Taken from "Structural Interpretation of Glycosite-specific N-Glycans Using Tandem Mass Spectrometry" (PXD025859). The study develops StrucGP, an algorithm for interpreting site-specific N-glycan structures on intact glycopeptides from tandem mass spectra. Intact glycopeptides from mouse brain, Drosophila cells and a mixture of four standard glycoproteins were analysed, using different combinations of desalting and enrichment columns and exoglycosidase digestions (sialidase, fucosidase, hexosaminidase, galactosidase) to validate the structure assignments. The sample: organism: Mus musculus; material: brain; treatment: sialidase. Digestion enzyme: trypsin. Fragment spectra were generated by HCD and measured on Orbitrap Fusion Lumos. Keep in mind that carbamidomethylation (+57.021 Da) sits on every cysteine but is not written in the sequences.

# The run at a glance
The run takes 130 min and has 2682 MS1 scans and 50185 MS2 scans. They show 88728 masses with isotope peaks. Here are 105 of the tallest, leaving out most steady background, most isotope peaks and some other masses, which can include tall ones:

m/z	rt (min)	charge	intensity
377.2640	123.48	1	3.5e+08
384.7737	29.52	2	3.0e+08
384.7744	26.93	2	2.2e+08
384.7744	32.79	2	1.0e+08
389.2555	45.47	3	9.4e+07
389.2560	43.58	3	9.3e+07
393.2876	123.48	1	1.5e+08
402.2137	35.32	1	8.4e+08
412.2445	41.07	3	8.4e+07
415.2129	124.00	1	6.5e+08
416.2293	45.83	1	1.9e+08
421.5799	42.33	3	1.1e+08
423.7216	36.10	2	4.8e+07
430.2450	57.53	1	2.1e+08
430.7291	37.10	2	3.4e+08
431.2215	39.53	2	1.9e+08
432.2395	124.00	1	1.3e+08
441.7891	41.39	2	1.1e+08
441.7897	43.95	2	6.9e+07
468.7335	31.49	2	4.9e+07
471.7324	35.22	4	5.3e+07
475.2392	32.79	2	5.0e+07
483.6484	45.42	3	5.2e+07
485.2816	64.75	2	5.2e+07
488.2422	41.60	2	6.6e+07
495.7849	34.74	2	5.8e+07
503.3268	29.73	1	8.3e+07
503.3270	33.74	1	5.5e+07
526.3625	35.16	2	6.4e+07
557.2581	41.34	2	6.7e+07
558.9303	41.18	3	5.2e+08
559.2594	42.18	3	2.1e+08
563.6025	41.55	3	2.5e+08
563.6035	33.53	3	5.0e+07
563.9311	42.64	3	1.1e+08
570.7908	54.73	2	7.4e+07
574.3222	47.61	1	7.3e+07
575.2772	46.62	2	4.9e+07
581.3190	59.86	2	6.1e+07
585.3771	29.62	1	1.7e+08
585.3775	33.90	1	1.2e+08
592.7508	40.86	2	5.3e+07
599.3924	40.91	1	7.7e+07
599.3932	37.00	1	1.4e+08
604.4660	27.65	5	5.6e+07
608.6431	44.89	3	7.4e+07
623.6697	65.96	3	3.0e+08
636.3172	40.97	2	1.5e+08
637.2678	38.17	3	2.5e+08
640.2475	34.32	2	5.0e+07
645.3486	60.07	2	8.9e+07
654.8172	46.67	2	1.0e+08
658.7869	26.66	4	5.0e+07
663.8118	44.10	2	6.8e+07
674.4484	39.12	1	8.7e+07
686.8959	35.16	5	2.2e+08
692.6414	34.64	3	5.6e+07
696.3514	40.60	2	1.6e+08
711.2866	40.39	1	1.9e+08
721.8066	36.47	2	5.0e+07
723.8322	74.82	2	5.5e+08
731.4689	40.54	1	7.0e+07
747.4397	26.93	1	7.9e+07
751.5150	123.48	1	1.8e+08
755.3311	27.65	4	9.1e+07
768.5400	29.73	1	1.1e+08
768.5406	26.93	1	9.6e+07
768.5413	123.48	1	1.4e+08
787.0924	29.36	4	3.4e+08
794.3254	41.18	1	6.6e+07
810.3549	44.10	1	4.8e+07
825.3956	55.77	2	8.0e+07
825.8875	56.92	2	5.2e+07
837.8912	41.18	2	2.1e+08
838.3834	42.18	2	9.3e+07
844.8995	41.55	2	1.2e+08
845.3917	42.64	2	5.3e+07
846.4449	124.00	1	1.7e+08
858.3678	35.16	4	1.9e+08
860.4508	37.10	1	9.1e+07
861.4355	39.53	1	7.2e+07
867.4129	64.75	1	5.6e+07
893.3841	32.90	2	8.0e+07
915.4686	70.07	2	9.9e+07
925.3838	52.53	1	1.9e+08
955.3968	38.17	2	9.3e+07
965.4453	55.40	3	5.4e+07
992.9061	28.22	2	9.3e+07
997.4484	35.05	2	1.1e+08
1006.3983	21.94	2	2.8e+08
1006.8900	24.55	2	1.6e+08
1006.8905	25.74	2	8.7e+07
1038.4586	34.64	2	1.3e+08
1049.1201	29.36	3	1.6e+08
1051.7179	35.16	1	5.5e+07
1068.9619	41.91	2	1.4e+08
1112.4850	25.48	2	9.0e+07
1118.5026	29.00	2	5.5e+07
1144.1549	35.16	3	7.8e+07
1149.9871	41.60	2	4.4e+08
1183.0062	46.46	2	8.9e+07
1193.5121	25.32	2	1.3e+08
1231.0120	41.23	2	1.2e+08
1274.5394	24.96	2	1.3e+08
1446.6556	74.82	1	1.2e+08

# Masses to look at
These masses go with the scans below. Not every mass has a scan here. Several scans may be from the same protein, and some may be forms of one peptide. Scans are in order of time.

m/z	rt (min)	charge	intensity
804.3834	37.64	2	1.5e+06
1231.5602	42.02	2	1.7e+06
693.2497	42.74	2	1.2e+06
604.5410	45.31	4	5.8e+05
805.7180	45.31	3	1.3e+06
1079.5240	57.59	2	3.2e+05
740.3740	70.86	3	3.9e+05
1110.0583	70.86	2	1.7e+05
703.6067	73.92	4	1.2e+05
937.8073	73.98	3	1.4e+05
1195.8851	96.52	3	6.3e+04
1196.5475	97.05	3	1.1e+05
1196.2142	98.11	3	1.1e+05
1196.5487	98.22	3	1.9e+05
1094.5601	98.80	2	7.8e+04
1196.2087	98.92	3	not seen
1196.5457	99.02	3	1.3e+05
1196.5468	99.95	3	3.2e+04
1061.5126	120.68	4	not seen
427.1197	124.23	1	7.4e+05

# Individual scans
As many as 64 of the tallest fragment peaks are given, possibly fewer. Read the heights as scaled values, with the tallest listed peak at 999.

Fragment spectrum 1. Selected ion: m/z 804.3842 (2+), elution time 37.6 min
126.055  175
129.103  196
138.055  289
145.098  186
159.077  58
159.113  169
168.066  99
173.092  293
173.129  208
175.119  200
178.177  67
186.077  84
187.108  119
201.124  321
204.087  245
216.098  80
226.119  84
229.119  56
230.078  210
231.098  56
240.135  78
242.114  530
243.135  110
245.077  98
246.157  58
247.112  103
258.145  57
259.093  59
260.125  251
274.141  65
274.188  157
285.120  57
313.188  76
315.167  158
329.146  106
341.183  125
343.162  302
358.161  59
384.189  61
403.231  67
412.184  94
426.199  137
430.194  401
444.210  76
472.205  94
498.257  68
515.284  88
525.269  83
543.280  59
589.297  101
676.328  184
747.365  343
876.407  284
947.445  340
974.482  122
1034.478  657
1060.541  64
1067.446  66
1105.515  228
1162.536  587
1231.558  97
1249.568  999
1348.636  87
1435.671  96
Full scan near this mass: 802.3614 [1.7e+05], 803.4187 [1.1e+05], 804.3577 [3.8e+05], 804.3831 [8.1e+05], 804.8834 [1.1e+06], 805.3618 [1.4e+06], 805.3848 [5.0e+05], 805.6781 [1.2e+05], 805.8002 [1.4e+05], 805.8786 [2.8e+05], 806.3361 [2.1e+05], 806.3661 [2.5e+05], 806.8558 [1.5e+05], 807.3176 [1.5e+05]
Proposed peptide: TASVSGASAEASGEQ[Deamidated]VR (confidence 98%)
Peak annotations: 1249.568 -> y13 | 1034.478 -> y10 | 1162.536 -> y12 | 242.114 -> b3-H2O | 430.194 -> y8-NH3++ | 747.365 -> y7 | 947.445 -> y9 | 201.124 -> internal Q[Deamidated]V-CO | 173.092 -> b2 | 876.407 -> y8 | 260.125 -> b3 | 1105.515 -> y11 | 175.119 -> y1 | 145.098 -> a2 | 676.328 -> y6 | 159.113 -> internal SV-CO | 315.167 -> internal VSGA | 274.188 -> y2 | 341.183 -> b4-H2O | 187.108 -> internal SV | 589.297 -> y5 | 1231.558 -> y13-H2O | 1435.671 -> y15 | 1348.636 -> y14 | 216.098 -> internal SGA | 240.135 -> internal ASV-H2O | 403.231 -> y3 | 274.141 -> internal SVS | 358.161 -> internal EQ[Deamidated]V | 259.093 -> internal EQ[Deamidated] | 159.077 -> internal AS | 258.145 -> internal ASV | 229.119 -> internal Q[Deamidated]V | 231.098 -> internal EQ[Deamidated]-CO

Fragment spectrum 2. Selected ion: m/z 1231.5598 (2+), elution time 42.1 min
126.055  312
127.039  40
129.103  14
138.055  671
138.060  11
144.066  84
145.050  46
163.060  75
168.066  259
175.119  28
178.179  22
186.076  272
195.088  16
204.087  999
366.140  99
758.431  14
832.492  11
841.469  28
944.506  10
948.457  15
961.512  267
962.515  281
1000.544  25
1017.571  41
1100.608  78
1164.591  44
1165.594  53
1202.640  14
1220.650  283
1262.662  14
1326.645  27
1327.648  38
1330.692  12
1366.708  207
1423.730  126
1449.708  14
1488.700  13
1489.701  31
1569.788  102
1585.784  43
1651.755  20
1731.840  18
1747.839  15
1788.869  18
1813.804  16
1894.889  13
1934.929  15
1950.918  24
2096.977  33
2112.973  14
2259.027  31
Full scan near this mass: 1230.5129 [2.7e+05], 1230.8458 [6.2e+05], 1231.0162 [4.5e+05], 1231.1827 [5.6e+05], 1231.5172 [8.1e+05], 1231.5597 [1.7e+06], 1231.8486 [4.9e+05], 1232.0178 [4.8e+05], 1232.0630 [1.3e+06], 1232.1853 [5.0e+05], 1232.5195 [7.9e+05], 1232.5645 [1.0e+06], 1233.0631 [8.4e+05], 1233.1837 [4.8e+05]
Proposed peptide: AN[Glycan:HexNAc4Hex3Fuc1]STGILSVR (confidence 90%)
Peak annotations: 204.087 -> HexNAc oxonium | 138.055 -> HexNAc fragment oxonium | 1220.650 -> Y1 | 186.076 -> HexNAc-H2O oxonium | 168.066 -> HexNAc-2H2O oxonium | 1366.708 -> Y1+Fuc | 1423.730 -> Y2 | 1569.788 -> Y2+Fuc | 366.140 -> HexHexNAc oxonium | 144.066 -> HexNAc fragment oxonium | 1585.784 -> Y3 | 1017.571 -> Y0 | 175.119 -> y1 | 1747.839 -> Y4 | 832.492 -> y8

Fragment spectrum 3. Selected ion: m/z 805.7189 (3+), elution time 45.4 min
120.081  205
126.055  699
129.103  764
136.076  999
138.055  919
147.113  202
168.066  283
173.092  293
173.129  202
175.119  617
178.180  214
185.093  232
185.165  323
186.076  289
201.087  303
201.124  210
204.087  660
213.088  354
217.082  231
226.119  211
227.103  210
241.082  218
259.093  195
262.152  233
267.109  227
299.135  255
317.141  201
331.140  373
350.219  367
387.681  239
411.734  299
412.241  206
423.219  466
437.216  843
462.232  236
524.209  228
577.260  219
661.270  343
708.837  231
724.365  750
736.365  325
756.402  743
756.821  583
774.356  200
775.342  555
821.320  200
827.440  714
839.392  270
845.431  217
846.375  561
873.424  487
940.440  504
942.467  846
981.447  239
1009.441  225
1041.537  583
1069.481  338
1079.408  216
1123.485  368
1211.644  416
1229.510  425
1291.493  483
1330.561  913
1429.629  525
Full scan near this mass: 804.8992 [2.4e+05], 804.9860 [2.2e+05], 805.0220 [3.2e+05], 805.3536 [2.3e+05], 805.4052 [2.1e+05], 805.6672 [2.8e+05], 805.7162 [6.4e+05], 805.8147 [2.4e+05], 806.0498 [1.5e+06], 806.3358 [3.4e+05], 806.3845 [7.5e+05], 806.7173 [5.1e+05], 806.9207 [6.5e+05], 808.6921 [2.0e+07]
Proposed peptide: VLHEAEGHIVTCETN[Deamidated]TGEVYR (confidence 99%)
Peak annotations: 136.076 -> imm Y | 1330.561 -> y11 | 437.216 -> b8++ | 724.365 -> y6 | 175.119 -> y1 | 1429.629 -> y12 | 940.440 -> y8 | 873.424 -> b8 | 1229.510 -> y10 | 350.219 -> b3 | 1069.481 -> y9 | 736.365 -> b7 | 185.165 -> a2 | 839.392 -> y7 | 845.431 -> a8

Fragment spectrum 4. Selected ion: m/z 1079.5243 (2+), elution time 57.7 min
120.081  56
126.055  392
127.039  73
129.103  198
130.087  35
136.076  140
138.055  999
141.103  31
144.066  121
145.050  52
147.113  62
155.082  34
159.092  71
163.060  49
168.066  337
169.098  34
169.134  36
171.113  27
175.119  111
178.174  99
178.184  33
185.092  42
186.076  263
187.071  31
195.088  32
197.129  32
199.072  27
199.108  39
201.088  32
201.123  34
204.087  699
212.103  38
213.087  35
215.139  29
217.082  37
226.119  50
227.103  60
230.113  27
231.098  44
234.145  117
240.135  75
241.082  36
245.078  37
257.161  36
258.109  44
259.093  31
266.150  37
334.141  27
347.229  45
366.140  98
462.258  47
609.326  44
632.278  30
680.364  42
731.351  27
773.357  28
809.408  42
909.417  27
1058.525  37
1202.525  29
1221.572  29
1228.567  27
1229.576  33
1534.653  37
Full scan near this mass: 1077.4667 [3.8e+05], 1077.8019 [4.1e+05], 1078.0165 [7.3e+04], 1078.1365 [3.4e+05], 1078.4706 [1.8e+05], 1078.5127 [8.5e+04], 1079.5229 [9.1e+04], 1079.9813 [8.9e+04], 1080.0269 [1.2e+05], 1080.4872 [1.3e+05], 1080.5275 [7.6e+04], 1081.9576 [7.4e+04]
Proposed peptide: KQTIENSQ[Deamidated]GAYQEAFDISK (confidence 55%); else KQTIEN[Deamidated]SQGAYQEAFDISK (confidence 20%); else anything else (confidence 25%)
Localization is not certain.
Peak annotations (first sequence): 129.103 -> y1-H2O | 136.076 -> imm Y | 234.145 -> y2 | 240.135 -> b2-NH3 | 147.113 -> y1 | 120.081 -> imm F | 462.258 -> y4 | 347.229 -> y3 | 609.326 -> y5 | 809.408 -> y7 | 680.364 -> y6 | 1058.525 -> b10 | 257.161 -> b2 | 130.087 -> y1-NH3 | 1221.572 -> b11

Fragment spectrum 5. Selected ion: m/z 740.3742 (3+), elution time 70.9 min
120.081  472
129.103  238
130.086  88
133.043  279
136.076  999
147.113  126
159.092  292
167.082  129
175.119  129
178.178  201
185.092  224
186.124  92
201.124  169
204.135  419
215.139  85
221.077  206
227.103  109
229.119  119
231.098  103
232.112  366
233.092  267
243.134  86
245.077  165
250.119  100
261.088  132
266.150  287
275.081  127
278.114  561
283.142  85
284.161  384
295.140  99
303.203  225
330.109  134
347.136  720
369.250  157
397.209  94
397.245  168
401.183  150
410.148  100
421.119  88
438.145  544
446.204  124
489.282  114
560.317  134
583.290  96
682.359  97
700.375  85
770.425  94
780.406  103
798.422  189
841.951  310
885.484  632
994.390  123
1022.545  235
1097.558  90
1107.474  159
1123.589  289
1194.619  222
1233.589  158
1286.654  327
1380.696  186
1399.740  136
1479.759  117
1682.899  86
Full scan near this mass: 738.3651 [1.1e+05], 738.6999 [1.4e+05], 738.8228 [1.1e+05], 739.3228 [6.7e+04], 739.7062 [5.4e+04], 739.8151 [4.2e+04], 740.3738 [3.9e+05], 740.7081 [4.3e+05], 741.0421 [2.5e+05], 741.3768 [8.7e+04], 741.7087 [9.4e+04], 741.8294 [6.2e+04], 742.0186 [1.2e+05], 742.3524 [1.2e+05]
Proposed peptide: YNCVPSVIYTHPEVAWVGK (confidence 99%)
Peak annotations: 136.076 -> imm Y | 885.484 -> y8 | 278.114 -> b2 | 438.145 -> b3 | 204.135 -> y2 | 284.161 -> internal VPS | 1286.654 -> y11 | 841.951 -> y15++ | 159.092 -> imm W | 1123.589 -> y10 | 266.150 -> internal VPS-H2O | 133.043 -> imm C(cam) | 129.103 -> y1-H2O | 1022.545 -> y9 | 303.203 -> y3 | 185.092 -> internal PS | 201.124 -> internal EV-CO | 397.245 -> internal PSVI | 1399.740 -> y12 | 560.317 -> y5 | 261.088 -> b2-NH3 | 167.082 -> internal PS-H2O | 275.081 -> internal NC | 147.113 -> y1 | 229.119 -> internal EV | 489.282 -> y4 | 227.103 -> internal PE | 410.148 -> a3 | 250.119 -> a2 | 682.359 -> internal PEVAWV | 583.290 -> internal PEVAW | 397.209 -> internal PEVA | 770.425 -> y7-H2O | 186.124 -> y2-H2O | 421.119 -> b3-NH3 | 130.086 -> y1-NH3 | 1682.899 -> y15 | 700.375 -> y12++

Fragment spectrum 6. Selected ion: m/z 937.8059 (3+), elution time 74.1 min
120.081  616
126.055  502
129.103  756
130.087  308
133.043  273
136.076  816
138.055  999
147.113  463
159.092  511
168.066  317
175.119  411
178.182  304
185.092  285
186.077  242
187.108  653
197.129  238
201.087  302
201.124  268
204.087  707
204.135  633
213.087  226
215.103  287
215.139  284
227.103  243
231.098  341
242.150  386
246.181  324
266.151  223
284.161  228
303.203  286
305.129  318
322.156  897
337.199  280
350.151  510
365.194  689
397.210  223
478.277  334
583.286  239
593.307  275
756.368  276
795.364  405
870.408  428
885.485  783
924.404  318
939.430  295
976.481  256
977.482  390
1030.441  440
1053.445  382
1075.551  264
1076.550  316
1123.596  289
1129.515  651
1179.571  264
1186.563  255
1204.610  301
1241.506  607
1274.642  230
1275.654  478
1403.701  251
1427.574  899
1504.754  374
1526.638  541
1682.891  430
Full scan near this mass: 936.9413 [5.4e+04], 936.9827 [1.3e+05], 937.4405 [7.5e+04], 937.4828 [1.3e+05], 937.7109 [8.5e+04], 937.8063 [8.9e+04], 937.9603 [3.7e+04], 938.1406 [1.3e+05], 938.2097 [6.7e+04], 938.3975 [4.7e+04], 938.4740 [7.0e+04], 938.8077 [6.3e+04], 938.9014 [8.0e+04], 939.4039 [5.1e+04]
Relative to scan 5, the neutral mass is about 592.30 Da heavier. The peaks in common include scan 5's y1, y2, y3, y8, y10 and y15. Shifted by that mass: that scan's b2 to 870.408 (b8 here), b3 to 1030.441 (b9 here).
Proposed peptide: GAVHIDYNCVPSVIYTHPEVAWVGK (confidence 99%)
Peak annotations: 136.076 -> imm Y | 885.485 -> y8 | 129.103 -> y1-H2O | 365.194 -> b4 | 187.108 -> y2-NH3 | 1129.515 -> b10 | 204.135 -> y2 | 159.092 -> imm W | 147.113 -> y1 | 1030.441 -> b9 | 1682.891 -> y15 | 870.408 -> b8 | 478.277 -> b5 | 130.087 -> y1-NH3 | 1123.596 -> y10 | 303.203 -> y3 | 337.199 -> a4 | 756.368 -> b7 | 593.307 -> b6 | 133.043 -> imm C(cam) | 583.286 -> internal PEVAW | 284.161 -> internal VPS | 397.210 -> internal PEVA | 266.151 -> internal VPS-H2O

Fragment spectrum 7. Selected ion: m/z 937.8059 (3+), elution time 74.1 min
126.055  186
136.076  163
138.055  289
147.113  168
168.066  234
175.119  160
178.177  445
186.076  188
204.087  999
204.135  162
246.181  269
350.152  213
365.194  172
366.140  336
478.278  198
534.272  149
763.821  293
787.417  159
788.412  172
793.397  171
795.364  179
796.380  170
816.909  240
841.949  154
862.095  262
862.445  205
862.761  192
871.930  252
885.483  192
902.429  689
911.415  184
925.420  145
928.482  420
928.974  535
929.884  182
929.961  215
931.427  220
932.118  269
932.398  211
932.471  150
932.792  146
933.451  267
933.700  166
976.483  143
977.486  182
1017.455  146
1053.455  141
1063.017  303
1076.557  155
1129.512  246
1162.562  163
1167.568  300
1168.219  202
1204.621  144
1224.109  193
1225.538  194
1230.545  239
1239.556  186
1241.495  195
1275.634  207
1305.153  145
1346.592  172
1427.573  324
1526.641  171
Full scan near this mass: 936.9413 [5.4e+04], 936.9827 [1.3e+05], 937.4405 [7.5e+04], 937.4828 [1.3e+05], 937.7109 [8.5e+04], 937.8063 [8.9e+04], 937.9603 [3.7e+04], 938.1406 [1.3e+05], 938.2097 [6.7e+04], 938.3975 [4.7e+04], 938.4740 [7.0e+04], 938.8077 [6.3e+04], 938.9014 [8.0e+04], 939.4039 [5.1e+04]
Same precursor as scan 6 and at about the same time. Recurring here: that scan's b4, b5, b10, y1, y2 and y8.
Proposed peptide: GAVHIDYNCVPSVIYTHPEVAWVGK (confidence 75%); else anything else (confidence 25%)
Peak annotations: 1167.568 -> y20++ | 862.095 -> y22+++ | 1129.512 -> b10 | 478.278 -> b5 | 1224.109 -> y21++ | 885.483 -> y8 | 365.194 -> b4 | 147.113 -> y1 | 136.076 -> imm Y | 204.135 -> y2 | 841.949 -> y15++

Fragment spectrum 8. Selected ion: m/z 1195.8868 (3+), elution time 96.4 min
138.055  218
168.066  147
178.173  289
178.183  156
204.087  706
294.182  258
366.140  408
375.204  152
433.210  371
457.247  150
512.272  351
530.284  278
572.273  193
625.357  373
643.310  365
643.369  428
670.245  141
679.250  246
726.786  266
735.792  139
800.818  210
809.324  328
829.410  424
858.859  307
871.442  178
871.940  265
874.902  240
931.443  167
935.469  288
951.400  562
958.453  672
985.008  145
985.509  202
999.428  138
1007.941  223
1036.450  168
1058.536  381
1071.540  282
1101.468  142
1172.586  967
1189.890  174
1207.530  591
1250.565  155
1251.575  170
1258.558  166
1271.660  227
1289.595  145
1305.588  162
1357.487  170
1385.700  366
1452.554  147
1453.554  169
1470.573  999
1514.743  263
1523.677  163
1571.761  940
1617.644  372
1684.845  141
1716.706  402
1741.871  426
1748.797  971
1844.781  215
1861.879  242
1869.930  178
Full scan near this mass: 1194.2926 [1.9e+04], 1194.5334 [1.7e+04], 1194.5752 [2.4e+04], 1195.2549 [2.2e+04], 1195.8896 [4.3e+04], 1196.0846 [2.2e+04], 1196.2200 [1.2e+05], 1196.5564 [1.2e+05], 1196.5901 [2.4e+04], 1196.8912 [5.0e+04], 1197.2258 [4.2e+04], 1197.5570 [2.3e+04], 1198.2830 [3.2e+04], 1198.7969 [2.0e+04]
Proposed peptide: HDSEQDNSDNNTIFVQGLGENVTIESVADYFK (confidence 99%)
Peak annotations: 1470.573 -> b13 | 1172.586 -> y10 | 1571.761 -> y14 | 958.453 -> y8 | 1207.530 -> b22++ | 951.400 -> b17++ | 1741.871 -> y16 | 829.410 -> y7 | 1716.706 -> b15 | 1058.536 -> y19++ | 1617.644 -> b14 | 1385.700 -> y12 | 643.310 -> y5 | 809.324 -> b14++ | 858.859 -> b15++ | 935.469 -> y17++ | 1071.540 -> y9 | 726.786 -> b13-H2O++ | 871.940 -> y16++ M+1 | 1514.743 -> y13 | 294.182 -> y2 | 679.250 -> b12++ | 1271.660 -> y11 | 1007.941 -> b18++ | 1844.781 -> b16 | 800.818 -> b14-NH3++ | 985.509 -> y18++ M+1 | 572.273 -> y4 | 871.442 -> y16++ | 1869.930 -> y17 | 1189.890 -> precursor-H2O+++ | 1357.487 -> b12 | 1453.554 -> b13-NH3 | 1036.450 -> b19++ | 1305.588 -> b24-H2O++ | 375.204 -> internal FVQ | 457.247 -> y3 | 1452.554 -> b13-H2O | 985.008 -> y18++ | 670.245 -> b12-H2O++ | 1684.845 -> y15 | 735.792 -> b13++ | 999.428 -> b18-NH3++
Likely co-fragmented peptide: ETVTVLPGASFFSSDESFAMIR/2 at m/z 1196.09, with 530.284 -> b5 | 643.369 -> b6 | 1523.677 -> y13 | 1748.797 -> y16 | 1861.879 -> y17

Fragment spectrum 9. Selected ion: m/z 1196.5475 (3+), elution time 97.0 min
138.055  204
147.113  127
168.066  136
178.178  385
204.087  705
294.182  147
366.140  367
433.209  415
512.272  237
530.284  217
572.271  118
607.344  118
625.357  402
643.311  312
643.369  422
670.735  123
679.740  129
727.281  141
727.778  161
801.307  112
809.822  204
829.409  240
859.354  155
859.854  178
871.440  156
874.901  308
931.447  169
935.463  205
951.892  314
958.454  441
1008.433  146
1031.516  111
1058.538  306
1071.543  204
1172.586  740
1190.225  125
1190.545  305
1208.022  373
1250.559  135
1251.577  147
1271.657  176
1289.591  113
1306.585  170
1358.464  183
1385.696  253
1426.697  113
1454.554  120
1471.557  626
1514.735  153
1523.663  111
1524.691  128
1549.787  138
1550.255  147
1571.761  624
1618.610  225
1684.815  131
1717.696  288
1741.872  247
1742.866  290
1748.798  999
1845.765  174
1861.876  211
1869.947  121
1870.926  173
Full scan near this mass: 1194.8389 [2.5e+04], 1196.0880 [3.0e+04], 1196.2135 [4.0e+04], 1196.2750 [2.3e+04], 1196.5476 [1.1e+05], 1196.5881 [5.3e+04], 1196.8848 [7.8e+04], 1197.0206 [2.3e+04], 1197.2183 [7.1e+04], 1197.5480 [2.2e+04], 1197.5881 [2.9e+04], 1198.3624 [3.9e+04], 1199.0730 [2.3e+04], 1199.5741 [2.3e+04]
Proposed peptide: HDSEQDNSDN[Deamidated]NTIFVQGLGENVTIESVADYFK via the M+1 peak (confidence 90%)
Peak annotations: 1172.586 -> y10 | 1471.557 -> b13 | 1571.761 -> y14 | 958.454 -> y8 | 1208.022 -> b22++ | 951.892 -> b17++ | 643.311 -> y5 | 1058.538 -> y19++ | 1190.545 -> precursor-NH3+++ | 1742.866 -> y16 M+1 | 1717.696 -> b15 | 1385.696 -> y12 | 1741.872 -> y16 | 829.409 -> y7 | 1618.610 -> b14 | 935.463 -> y17++ | 1071.543 -> y9 | 809.822 -> b14++ | 1358.464 -> b12 | 859.854 -> b15++ M+1 | 1271.657 -> y11 | 1845.765 -> b16 | 1306.585 -> b24-NH3++ | 727.778 -> b13-NH3++ | 871.440 -> y16++ | 859.354 -> b15++ | 1514.735 -> y13 | 294.182 -> y2 | 1008.433 -> b18++ | 727.281 -> b13-H2O++ | 679.740 -> b12++ | 147.113 -> y1 | 670.735 -> b12-H2O++ | 1869.947 -> y17 | 572.271 -> y4 | 801.307 -> b14-NH3++

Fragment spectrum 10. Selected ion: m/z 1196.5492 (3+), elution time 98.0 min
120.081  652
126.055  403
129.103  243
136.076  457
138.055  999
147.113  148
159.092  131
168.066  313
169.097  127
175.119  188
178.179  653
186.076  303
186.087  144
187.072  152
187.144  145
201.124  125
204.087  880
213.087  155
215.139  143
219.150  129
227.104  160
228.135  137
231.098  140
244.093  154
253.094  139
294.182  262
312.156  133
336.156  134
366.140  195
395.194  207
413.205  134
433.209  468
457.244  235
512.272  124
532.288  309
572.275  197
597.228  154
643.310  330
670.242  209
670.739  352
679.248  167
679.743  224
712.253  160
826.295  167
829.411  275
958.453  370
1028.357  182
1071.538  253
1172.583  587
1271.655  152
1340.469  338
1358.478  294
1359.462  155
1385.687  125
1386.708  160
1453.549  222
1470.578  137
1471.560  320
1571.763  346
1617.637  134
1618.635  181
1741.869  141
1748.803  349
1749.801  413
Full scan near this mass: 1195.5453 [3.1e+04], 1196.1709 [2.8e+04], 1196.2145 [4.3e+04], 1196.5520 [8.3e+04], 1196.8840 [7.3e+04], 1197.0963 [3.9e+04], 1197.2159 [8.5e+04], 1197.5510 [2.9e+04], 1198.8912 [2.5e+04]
Proposed peptide: HDSEQDNSDNN[Deamidated]TIFVQGLGENVTIESVADYFK via the M+1 peak (confidence 90%)
Peak annotations: 120.081 -> imm F | 1172.583 -> y10 | 136.076 -> imm Y | 958.453 -> y8 | 670.739 -> b12-H2O++ | 1571.763 -> y14 | 1340.469 -> b12-H2O | 643.310 -> y5 | 1471.560 -> b13 | 1358.478 -> b12 | 829.411 -> y7 | 294.182 -> y2 | 1071.538 -> y9 | 129.103 -> y1-H2O | 457.244 -> y3 | 679.743 -> b12++ | 1453.549 -> b13-H2O | 572.275 -> y4 | 1028.357 -> b9 | 1618.635 -> b14 | 826.295 -> b7 | 712.253 -> b6 | 597.228 -> b5 | 244.093 -> internal QD | 187.072 -> internal GE | 1271.655 -> y11 | 147.113 -> y1 | 187.144 -> internal TI-CO | 186.087 -> internal QG | 215.139 -> internal TI | 1741.869 -> y16 | 253.094 -> b2 | 228.135 -> internal VQ | 201.124 -> internal VT | 1385.687 -> y12

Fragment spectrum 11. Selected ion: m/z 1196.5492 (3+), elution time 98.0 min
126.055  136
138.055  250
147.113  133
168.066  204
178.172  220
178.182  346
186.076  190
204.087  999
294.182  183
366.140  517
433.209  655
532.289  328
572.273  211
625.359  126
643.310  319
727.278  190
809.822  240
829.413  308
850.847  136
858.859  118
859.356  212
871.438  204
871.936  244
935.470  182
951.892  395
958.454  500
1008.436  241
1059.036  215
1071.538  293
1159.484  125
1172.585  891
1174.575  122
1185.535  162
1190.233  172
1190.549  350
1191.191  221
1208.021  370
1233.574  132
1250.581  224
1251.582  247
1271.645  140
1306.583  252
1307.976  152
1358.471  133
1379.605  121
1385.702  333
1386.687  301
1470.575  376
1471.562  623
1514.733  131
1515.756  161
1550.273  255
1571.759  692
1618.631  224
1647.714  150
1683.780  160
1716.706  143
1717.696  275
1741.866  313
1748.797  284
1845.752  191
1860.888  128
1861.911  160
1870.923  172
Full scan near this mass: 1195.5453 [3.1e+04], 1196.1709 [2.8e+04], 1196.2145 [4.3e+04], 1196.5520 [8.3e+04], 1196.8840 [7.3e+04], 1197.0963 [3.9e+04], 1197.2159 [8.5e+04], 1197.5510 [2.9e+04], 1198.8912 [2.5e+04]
Proposed peptide: HDSEQDNSDN[Deamidated]NTIFVQGLGENVTIESVADYFK via the M+1 peak (confidence 90%)
Peak annotations: 1172.585 -> y10 | 1571.759 -> y14 | 1471.562 -> b13 | 958.454 -> y8 | 951.892 -> b17++ | 1208.021 -> b22++ | 1385.702 -> y12 | 643.310 -> y5 | 1741.866 -> y16 | 829.413 -> y7 | 1071.538 -> y9 | 1717.696 -> b15 | 1306.583 -> b24-NH3++ | 871.936 -> y16++ M+1 | 1008.436 -> b18++ | 809.822 -> b14++ | 1618.631 -> b14 | 859.356 -> b15++ | 572.273 -> y4 | 871.438 -> y16++ | 1845.752 -> b16 | 727.278 -> b13-H2O++ | 294.182 -> y2 | 935.470 -> y17++ | 1271.645 -> y11 | 850.847 -> b15-NH3++ | 147.113 -> y1 | 1358.471 -> b12 | 1514.733 -> y13 | 1379.605 -> b25++

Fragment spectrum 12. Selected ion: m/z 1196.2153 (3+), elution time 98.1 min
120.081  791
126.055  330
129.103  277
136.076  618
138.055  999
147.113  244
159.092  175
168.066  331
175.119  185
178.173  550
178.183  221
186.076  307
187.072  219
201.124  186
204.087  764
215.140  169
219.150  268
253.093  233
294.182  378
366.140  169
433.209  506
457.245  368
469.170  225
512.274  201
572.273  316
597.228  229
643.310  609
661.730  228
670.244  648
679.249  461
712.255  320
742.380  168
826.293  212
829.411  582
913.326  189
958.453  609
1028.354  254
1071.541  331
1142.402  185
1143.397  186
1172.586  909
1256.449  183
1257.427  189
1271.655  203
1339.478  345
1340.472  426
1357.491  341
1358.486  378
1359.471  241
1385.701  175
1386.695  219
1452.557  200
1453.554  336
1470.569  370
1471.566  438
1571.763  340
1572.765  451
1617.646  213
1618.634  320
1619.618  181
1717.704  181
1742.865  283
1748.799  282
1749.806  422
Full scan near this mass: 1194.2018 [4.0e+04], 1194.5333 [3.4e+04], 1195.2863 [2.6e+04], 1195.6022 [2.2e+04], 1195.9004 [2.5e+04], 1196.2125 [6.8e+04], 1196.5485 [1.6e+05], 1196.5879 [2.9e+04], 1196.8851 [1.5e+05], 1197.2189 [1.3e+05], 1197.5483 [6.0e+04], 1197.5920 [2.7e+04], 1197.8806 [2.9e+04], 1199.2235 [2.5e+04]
Proposed peptide: HDSEQDNSDNNTIFVQ[Deamidated]GLGENVTIESVADYFK (confidence 50%); else HDSEQDNSDNNTIFVQGLGEN[Deamidated]VTIESVADYFK (confidence 25%); else HDSEQDNSDNNTIFVQGLGENVTIESVADYFK via the M+1 peak (confidence 10%); else anything else (confidence 15%)
Peak annotations (first sequence): 1172.586 -> y10 | 120.081 -> imm F | 670.244 -> b12-H2O++ | 136.076 -> imm Y | 643.310 -> y5 | 958.453 -> y8 | 829.411 -> y7 | 433.209 -> internal FVQ[Deamidated]G | 679.249 -> b12++ | 1572.765 -> y14 M+1 | 1471.566 -> b13 M+1 | 1340.472 -> b12-NH3 | 294.182 -> y2 | 1358.486 -> b12 M+1 | 1470.569 -> b13 | 457.245 -> y3 | 1339.478 -> b12-H2O | 1357.491 -> b12 | 1571.763 -> y14 | 1453.554 -> b13-NH3 | 1071.541 -> y9 | 712.255 -> b6 | 572.273 -> y4 | 129.103 -> y1-H2O | 1028.354 -> b9 | 147.113 -> y1 | 253.093 -> b2 | 597.228 -> b5 | 469.170 -> b4 | 187.072 -> internal Q[Deamidated]G | 1386.695 -> y12 M+1 | 1617.646 -> b14 | 826.293 -> b7 | 1271.655 -> y11 | 1452.557 -> b13-H2O | 913.326 -> b8 | 201.124 -> internal VT | 1143.397 -> b10 M+1 | 1142.402 -> b10 | 1256.449 -> b11 | 1385.701 -> y12 | 215.140 -> internal TI | 742.380 -> y6

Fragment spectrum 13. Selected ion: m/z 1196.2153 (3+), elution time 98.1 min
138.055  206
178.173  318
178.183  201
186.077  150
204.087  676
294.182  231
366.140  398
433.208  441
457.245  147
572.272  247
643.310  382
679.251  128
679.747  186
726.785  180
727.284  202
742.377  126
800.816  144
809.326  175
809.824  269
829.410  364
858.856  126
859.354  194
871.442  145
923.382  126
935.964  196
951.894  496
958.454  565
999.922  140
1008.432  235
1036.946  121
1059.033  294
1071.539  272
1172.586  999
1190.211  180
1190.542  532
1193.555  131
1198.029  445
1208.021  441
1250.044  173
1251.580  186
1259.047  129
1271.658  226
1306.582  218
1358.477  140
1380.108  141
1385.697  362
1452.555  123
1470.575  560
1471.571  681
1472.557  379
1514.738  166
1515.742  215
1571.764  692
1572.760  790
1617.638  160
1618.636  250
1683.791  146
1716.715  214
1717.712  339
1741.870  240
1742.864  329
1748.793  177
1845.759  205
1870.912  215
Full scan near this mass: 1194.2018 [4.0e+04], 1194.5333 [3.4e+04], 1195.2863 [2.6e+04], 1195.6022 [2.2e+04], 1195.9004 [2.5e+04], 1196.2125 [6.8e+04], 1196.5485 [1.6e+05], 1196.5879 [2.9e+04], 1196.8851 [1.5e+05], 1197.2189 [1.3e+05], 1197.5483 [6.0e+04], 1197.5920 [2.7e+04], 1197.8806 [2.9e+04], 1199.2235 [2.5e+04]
Compared with scan 8, this peptide measures about 0.99 Da heavier. Shared peaks include scan 8's y9, y10, y11, y12, y13, y14, y16 and y16++. Moved by the same mass, divided by the ion's charge: that scan's b16 to 1845.759, b17++ to 951.894, b18++ to 1008.432, b19++ to 1036.946, b22++ to 1208.021.
Proposed peptide: HDSEQDNSDNNTIFVQ[Deamidated]GLGENVTIESVADYFK (confidence 90%)
Peak annotations: 1172.586 -> y10 | 1572.760 -> y14 M+1 | 1571.764 -> y14 | 1471.571 -> b13 M+1 | 958.454 -> y8 | 1470.575 -> b13 | 1190.542 -> precursor-NH3+++ | 951.894 -> b17++ | 433.208 -> internal FVQ[Deamidated]G | 1208.021 -> b22++ | 643.310 -> y5 | 829.410 -> y7 | 1385.697 -> y12 | 1717.712 -> b15 M+1 | 1742.864 -> y16 M+1 | 1059.033 -> y19++ | 1071.539 -> y9 | 809.824 -> b14++ M+1 | 1618.636 -> b14 M+1 | 572.272 -> y4 | 1741.870 -> y16 | 1008.432 -> b18++ | 294.182 -> y2 | 1271.658 -> y11 | 1306.582 -> b24-NH3++ | 1870.912 -> y17 | 1515.742 -> y13 M+1 | 1716.715 -> b15 | 1845.759 -> b16 | 727.284 -> b13-NH3++ | 935.964 -> y17++ | 859.354 -> b15++ M+1 | 679.747 -> b12++ M+1 | 726.785 -> b13-H2O++ | 1190.211 -> precursor-H2O+++ | 809.326 -> b14++ | 1250.044 -> b23-NH3++ | 1514.738 -> y13 | 1617.638 -> b14 | 457.245 -> y3 | 871.442 -> y16++ | 800.816 -> b14-NH3++ | 999.922 -> b18-NH3++ | 679.251 -> b12++ | 742.377 -> y6 | 923.382 -> b16++ | 858.856 -> b15++ | 1452.555 -> b13-H2O | 1036.946 -> b19++

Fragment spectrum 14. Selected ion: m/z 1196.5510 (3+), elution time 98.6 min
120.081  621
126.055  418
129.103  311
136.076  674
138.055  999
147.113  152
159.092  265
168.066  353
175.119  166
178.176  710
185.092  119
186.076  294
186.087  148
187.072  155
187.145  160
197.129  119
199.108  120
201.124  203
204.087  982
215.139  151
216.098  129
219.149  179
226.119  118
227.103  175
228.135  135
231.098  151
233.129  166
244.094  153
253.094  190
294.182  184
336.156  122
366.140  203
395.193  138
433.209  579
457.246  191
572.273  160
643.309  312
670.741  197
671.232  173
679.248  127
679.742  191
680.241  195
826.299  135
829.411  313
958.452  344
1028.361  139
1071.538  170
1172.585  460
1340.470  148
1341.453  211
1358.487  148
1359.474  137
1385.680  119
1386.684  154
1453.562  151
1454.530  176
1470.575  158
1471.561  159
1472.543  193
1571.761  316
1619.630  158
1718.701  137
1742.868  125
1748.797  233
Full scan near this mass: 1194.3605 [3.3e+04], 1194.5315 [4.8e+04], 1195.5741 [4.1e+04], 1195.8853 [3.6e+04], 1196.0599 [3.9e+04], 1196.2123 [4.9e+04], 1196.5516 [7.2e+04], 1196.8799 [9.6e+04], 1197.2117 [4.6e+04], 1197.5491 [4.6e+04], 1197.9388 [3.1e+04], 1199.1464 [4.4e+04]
Proposed peptide: HDSEQDNSDN[Deamidated]NTIFVQGLGENVTIESVADYFK via the M+1 peak (confidence 55%); else HDSEQDNSDNN[Deamidated]TIFVQGLGENVTIESVADYFK via the M+1 peak (confidence 25%); else anything else (confidence 20%)
Peak annotations (first sequence): 136.076 -> imm Y | 120.081 -> imm F | 1172.585 -> y10 | 958.452 -> y8 | 1571.761 -> y14 | 829.411 -> y7 | 643.309 -> y5 | 129.103 -> y1-H2O | 1341.453 -> b12-NH3 | 670.741 -> b12-H2O++ | 680.241 -> b12++ M+1 | 457.246 -> y3 | 679.742 -> b12++ | 253.094 -> b2 | 294.182 -> y2 | 1454.530 -> b13-NH3 | 671.232 -> b12-NH3++ | 1071.538 -> y9 | 572.273 -> y4 | 1471.561 -> b13 | 147.113 -> y1 | 1453.562 -> b13-H2O | 1358.487 -> b12 | 1340.470 -> b12-H2O | 1028.361 -> b9 | 228.135 -> internal GLG | 826.299 -> b7

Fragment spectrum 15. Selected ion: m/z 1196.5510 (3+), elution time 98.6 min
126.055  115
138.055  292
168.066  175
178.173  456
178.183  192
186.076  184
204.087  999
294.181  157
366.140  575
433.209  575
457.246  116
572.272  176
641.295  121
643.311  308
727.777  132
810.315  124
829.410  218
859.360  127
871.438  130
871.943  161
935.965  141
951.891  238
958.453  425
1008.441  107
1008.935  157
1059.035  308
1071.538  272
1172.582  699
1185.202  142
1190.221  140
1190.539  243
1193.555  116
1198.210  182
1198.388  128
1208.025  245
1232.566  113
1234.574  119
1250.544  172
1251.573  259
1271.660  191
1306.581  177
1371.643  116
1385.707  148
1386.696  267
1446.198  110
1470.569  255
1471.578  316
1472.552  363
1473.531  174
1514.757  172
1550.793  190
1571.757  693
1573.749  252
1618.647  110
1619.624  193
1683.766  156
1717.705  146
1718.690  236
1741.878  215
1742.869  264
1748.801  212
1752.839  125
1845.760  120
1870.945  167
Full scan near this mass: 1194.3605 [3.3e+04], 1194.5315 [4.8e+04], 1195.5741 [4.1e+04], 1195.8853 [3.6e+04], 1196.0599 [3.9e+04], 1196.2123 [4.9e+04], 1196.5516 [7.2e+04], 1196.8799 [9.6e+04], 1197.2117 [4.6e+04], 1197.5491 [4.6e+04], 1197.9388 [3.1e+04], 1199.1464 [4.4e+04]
Proposed peptide: HDSEQDN[Deamidated]SDNNTIFVQGLGENVTIESVADYFK via the M+1 peak (confidence 90%)
Peak annotations: 1172.582 -> y10 | 1571.757 -> y14 | 958.453 -> y8 | 1471.578 -> b13 | 643.311 -> y5 | 1071.538 -> y9 | 1742.869 -> y16 M+1 | 1208.025 -> b22++ | 1190.539 -> precursor-NH3+++ | 951.891 -> b17++ | 829.410 -> y7 | 1741.878 -> y16 | 1271.660 -> y11 | 1306.581 -> b24-NH3++ | 572.272 -> y4 | 1514.757 -> y13 | 871.943 -> y16++ M+1 | 294.181 -> y2 | 1008.935 -> b18++ M+1 | 1385.707 -> y12 | 1717.705 -> b15 | 1190.221 -> precursor-H2O+++ | 727.777 -> b13-NH3++ | 871.438 -> y16++ | 859.360 -> b15++ | 1845.760 -> b16 | 457.246 -> y3 | 1618.647 -> b14 | 1008.441 -> b18++

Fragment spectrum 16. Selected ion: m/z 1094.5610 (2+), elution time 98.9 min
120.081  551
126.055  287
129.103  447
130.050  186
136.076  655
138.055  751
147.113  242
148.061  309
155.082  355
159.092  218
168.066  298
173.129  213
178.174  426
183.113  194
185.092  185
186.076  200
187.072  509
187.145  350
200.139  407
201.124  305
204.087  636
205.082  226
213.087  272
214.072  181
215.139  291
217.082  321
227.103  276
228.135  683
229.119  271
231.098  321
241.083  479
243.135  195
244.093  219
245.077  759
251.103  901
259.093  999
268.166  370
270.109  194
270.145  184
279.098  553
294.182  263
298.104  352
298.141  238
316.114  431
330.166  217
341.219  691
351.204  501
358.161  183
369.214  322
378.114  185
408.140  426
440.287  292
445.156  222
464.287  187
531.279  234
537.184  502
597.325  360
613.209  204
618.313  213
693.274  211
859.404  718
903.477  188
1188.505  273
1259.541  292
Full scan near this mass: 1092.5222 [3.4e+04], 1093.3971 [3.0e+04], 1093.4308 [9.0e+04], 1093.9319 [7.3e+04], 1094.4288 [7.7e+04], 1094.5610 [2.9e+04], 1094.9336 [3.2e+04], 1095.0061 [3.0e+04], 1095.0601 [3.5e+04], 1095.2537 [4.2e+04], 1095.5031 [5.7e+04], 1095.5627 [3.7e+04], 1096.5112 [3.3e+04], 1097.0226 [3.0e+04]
Proposed peptide: NILVATGSEVTPFPGITIDED (confidence 45%); else anything else (confidence 55%)
Peak annotations: 245.077 -> y2-H2O | 859.404 -> y8 | 341.219 -> b3 | 228.135 -> b2 | 120.081 -> imm F | 200.139 -> a2 | 440.287 -> b4 | 378.114 -> y3

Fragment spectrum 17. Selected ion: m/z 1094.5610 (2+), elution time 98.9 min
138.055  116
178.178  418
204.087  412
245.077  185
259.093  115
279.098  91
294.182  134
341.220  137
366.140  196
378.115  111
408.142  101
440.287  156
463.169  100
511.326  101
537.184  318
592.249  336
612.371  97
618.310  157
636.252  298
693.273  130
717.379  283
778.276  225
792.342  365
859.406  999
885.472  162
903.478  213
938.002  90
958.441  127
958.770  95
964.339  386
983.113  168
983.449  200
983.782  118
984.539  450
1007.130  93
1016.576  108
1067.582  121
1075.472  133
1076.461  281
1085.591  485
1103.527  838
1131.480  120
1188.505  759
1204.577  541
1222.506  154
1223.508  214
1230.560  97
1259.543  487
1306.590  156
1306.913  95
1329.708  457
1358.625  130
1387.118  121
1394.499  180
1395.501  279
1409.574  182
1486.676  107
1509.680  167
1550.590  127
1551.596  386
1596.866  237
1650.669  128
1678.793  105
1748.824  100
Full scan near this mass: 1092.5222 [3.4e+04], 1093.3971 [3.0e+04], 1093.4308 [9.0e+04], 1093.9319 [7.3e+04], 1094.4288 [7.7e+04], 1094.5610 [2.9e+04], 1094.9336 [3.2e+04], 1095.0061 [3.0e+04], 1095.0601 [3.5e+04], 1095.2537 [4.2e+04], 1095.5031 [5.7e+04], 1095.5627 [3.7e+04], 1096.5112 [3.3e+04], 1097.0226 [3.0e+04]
Proposed peptide: NILVATGSEVTPFPGITIDED (confidence 99%)
Peak annotations: 859.406 -> y8 | 1103.527 -> y10 | 1204.577 -> y11 | 1085.591 -> b11 | 1329.708 -> b13 | 984.539 -> b10 | 592.249 -> y5 | 1596.866 -> b16 | 245.077 -> y2-H2O | 885.472 -> b9 | 440.287 -> b4 | 341.220 -> b3 | 1067.582 -> b11-H2O | 378.115 -> y3 | 511.326 -> b5 | 1748.824 -> y17 | 612.371 -> b6

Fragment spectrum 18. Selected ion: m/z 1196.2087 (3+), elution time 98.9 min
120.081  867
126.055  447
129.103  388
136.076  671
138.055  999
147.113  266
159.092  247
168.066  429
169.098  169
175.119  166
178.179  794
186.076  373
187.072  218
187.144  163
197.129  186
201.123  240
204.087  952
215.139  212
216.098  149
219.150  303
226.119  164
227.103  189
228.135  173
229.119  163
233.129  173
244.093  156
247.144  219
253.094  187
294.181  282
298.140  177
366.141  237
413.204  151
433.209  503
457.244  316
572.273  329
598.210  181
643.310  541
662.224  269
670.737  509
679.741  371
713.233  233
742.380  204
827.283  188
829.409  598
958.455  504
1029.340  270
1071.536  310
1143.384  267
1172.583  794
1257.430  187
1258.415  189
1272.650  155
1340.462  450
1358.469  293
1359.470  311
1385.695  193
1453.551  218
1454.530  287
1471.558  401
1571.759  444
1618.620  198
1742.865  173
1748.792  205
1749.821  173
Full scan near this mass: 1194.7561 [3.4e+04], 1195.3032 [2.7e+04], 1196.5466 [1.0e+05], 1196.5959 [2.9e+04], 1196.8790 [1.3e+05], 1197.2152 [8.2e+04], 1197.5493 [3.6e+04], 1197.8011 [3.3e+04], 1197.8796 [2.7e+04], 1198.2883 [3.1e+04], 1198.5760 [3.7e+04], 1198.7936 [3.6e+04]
The same precursor as scan 13. A modification may sit on another residue here, which would move the fragments between the two sites. The peaks in common include that scan's y5, y6, y7, y8, y9, y10, y12 and y14.
Proposed peptide: HDSEQ[Deamidated]DNSDNNTIFVQGLGENVTIESVADYFK (confidence 95%)
Peak annotations: 120.081 -> imm F | 1172.583 -> y10 | 136.076 -> imm Y | 829.409 -> y7 | 643.310 -> y5 | 670.737 -> b12-H2O++ | 958.455 -> y8 | 1340.462 -> b12-H2O | 1571.759 -> y14 | 1471.558 -> b13 | 129.103 -> y1-H2O | 679.741 -> b12++ | 572.273 -> y4 | 457.244 -> y3 | 1359.470 -> b12 M+1 | 1071.536 -> y9 | 219.150 -> internal FV-CO | 1358.469 -> b12 | 1454.530 -> b13-NH3 | 294.181 -> y2 | 1029.340 -> b9 | 1143.384 -> b10 | 147.113 -> y1 | 201.123 -> internal VT | 713.233 -> b6 | 247.144 -> internal FV | 187.072 -> internal GE | 1453.551 -> b13-H2O | 215.139 -> internal TI | 742.380 -> y6 | 1618.620 -> b14 | 1385.695 -> y12 | 827.283 -> b7 | 253.094 -> b2 | 1257.430 -> b11 | 197.129 -> internal TI-H2O | 598.210 -> b5 | 228.135 -> internal VQ | 187.144 -> internal TI-CO | 244.093 -> internal EN | 216.098 -> internal NT

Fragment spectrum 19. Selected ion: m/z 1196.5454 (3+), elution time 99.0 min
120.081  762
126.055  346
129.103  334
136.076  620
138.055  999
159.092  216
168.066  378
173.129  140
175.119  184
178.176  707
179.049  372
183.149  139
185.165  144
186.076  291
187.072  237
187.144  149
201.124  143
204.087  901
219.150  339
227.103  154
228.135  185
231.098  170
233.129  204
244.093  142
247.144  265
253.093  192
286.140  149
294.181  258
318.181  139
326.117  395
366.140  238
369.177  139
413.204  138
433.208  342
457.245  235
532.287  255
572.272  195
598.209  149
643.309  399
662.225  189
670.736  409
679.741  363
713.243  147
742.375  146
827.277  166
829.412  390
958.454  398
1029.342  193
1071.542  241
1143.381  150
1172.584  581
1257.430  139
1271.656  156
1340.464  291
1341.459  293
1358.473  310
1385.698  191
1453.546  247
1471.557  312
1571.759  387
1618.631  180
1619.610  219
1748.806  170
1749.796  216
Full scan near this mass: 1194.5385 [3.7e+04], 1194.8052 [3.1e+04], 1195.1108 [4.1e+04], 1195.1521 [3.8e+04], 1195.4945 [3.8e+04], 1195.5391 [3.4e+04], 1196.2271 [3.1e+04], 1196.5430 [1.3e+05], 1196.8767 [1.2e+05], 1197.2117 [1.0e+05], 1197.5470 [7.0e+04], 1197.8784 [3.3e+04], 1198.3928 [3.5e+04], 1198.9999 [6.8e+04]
Proposed peptide: HDSEQ[Deamidated]DNSDNNTIFVQGLGENVTIESVADYFK via the M+1 peak (confidence 80%); else HDSEQ[Deamidated]DNSDNNTIFVQ[Deamidated]GLGENVTIESVADYFK (confidence 10%)
Deamidation and a 13C precursor both add about 1 Da.
Peak annotations (first sequence): 120.081 -> imm F | 136.076 -> imm Y | 1172.584 -> y10 | 670.736 -> b12-H2O++ | 643.309 -> y5 | 958.454 -> y8 | 829.412 -> y7 | 1571.759 -> y14 | 679.741 -> b12++ | 219.150 -> internal FV-CO | 129.103 -> y1-H2O | 1471.557 -> b13 | 1358.473 -> b12 | 1341.459 -> b12-NH3 | 1340.464 -> b12-H2O | 247.144 -> internal FV | 294.181 -> y2 | 1453.546 -> b13-H2O | 1071.542 -> y9 | 187.072 -> internal GE | 457.245 -> y3 | 572.272 -> y4 | 1029.342 -> b9 | 253.093 -> b2 | 1385.698 -> y12 | 228.135 -> internal VQ | 1618.631 -> b14 | 827.277 -> b7 | 1271.656 -> y11 | 1143.381 -> b10 | 286.140 -> internal VAD | 598.209 -> b5 | 713.243 -> b6 | 742.375 -> y6 | 201.124 -> internal VT | 244.093 -> internal EN | 173.129 -> internal VT-CO | 1257.430 -> b11

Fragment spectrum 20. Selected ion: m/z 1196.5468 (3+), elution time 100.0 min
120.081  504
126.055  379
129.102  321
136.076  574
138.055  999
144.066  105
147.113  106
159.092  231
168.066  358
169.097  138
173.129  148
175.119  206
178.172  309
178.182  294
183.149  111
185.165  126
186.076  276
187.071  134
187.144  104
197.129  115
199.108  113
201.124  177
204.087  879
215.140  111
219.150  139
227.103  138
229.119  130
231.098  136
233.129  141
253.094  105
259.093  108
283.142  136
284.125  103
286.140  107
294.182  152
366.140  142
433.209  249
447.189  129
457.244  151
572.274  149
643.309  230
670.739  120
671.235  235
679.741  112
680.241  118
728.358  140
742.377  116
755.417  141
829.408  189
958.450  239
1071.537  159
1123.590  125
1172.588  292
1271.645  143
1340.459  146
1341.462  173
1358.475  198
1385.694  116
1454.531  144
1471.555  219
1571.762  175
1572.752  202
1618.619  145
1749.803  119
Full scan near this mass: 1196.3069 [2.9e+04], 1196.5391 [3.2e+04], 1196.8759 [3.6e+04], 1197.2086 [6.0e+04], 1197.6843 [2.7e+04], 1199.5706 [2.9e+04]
Proposed peptide: HDSEQDNSDN[Deamidated]NTIFVQGLGENVTIESVADYFK via the M+1 peak (confidence 55%); else HDSEQ[Deamidated]DNSDNNTIFVQ[Deamidated]GLGENVTIESVADYFK (confidence 15%); else HDSEQDNSDN[Deamidated]NTIFVQ[Deamidated]GLGENVTIESVADYFK (confidence 10%); else HDSEQDN[Deamidated]SDNNTIFVQ[Deamidated]GLGENVTIESVADYFK (confidence 5%); else anything else (confidence 15%)
Peak annotations (first sequence): 136.076 -> imm Y | 120.081 -> imm F | 129.102 -> y1-H2O | 1172.588 -> y10 | 958.450 -> y8 | 671.235 -> b12-NH3++ | 643.309 -> y5 | 1471.555 -> b13 | 1358.475 -> b12 | 829.408 -> y7 | 1571.762 -> y14 | 1341.462 -> b12-NH3 | 1071.537 -> y9 | 294.182 -> y2 | 457.244 -> y3 | 572.274 -> y4 | 1340.459 -> b12-H2O | 1618.619 -> b14 | 1454.531 -> b13-NH3 | 1271.645 -> y11 | 670.739 -> b12-H2O++ | 680.241 -> b12++ M+1 | 1385.694 -> y12 | 742.377 -> y6 | 679.741 -> b12++ | 286.140 -> internal VAD | 147.113 -> y1 | 253.094 -> b2

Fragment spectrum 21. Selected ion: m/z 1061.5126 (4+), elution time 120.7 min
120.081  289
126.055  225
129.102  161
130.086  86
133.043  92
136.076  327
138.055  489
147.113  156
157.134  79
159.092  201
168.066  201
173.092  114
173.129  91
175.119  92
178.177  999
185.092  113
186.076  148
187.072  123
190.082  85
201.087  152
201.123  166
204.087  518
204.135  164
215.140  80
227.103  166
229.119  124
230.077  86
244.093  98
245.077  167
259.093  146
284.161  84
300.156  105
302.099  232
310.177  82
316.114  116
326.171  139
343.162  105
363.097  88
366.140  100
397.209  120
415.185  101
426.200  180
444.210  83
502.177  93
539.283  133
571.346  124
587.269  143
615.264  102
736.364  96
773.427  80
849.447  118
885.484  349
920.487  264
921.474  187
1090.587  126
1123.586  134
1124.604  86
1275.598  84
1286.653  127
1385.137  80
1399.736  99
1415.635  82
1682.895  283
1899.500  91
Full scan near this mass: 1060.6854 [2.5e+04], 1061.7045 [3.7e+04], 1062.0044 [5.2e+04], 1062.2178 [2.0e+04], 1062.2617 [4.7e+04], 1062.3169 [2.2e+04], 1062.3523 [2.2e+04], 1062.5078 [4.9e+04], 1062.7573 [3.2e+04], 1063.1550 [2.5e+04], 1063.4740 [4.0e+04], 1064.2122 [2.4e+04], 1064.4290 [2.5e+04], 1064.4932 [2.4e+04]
Relative to scan 6, the neutral mass is about 1431.63 Da heavier. Shared peaks include scan 6's y1, y2, y8, y10 and y15.
Proposed peptide: AEDEGIICVEGMAGGAVHIDYNCVPSVIYTHPEVAWVGK (confidence 55%); else AEDEGILCVEGMAGGAVHIDYNCVPSVIYTHPEVAWVGK (confidence 30%)
The sequence fits with Ile and with Leu.
Peak annotations (first sequence): 885.484 -> y8 | 136.076 -> imm Y | 1682.895 -> y15 | 302.099 -> internal DEG | 159.092 -> imm W | 204.135 -> y2 | 129.102 -> y1-H2O | 147.113 -> y1 | 201.087 -> b2 | 587.269 -> a6 | 326.171 -> internal PEV | 1123.586 -> y10 | 1286.653 -> y11 | 397.209 -> internal PEVA | 316.114 -> b3 | 173.092 -> a2 | 300.156 -> internal EGI | 615.264 -> b6 | 415.185 -> internal DEGI | 1399.736 -> y12 | 502.177 -> b5 | 133.043 -> imm C(cam) | 130.086 -> y1-NH3 | 284.161 -> internal VPS

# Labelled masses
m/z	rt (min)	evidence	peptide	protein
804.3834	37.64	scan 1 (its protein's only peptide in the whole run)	TASVSGASAEASGEQ[Deamidated]VR	Cep170b (rests on one peptide)
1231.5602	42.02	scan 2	AN[Glycan:HexNAc4Hex3Fuc1]STGILSVR	Cntn2
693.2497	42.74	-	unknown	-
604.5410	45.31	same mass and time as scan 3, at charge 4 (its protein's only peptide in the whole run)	VLHEAEGHIVTCETN[Deamidated]TGEVYR	Snrpd3 (rests on one peptide)
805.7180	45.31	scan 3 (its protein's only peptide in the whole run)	VLHEAEGHIVTCETN[Deamidated]TGEVYR	Snrpd3 (rests on one peptide)
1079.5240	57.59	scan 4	KQTIENSQ[Deamidated]GAYQEAFDISK (uncertain)	Ywhaq, if the peptide is right
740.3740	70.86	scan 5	YNCVPSVIYTHPEVAWVGK	Dld
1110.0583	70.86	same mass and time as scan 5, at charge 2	YNCVPSVIYTHPEVAWVGK	Dld
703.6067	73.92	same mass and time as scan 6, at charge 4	GAVHIDYNCVPSVIYTHPEVAWVGK	Dld
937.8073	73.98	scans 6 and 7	GAVHIDYNCVPSVIYTHPEVAWVGK	Dld
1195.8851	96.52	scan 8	HDSEQDNSDNNTIFVQGLGENVTIESVADYFK	Fus
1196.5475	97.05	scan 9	HDSEQDNSDN[Deamidated]NTIFVQGLGENVTIESVADYFK via the M+1 peak	Fus
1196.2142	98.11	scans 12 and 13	HDSEQDNSDNNTIFVQ[Deamidated]GLGENVTIESVADYFK	Fus
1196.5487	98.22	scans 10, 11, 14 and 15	HDSEQDNSDN[Deamidated]NTIFVQGLGENVTIESVADYFK via the M+1 peak	Fus
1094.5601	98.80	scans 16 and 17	NILVATGSEVTPFPGITIDED	Dld
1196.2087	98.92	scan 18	HDSEQ[Deamidated]DNSDNNTIFVQGLGENVTIESVADYFK	Fus
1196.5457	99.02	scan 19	HDSEQ[Deamidated]DNSDNNTIFVQGLGENVTIESVADYFK via the M+1 peak (uncertain)	Fus
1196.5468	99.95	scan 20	HDSEQDNSDN[Deamidated]NTIFVQGLGENVTIESVADYFK via the M+1 peak (modification uncertain)	Fus
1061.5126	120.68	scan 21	AEDEGIICVEGMAGGAVHIDYNCVPSVIYTHPEVAWVGK (I or L uncertain)	Dld
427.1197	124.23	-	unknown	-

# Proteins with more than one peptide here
- Scans 5, 6, 17 and 21: 4 peptides of Dihydrolipoyl dehydrogenase, mitochondrial (Dld, O08749). These scans cover residues 178-198 and 366-404 of its 509 residues. Scans 7 and 16 may belong here too.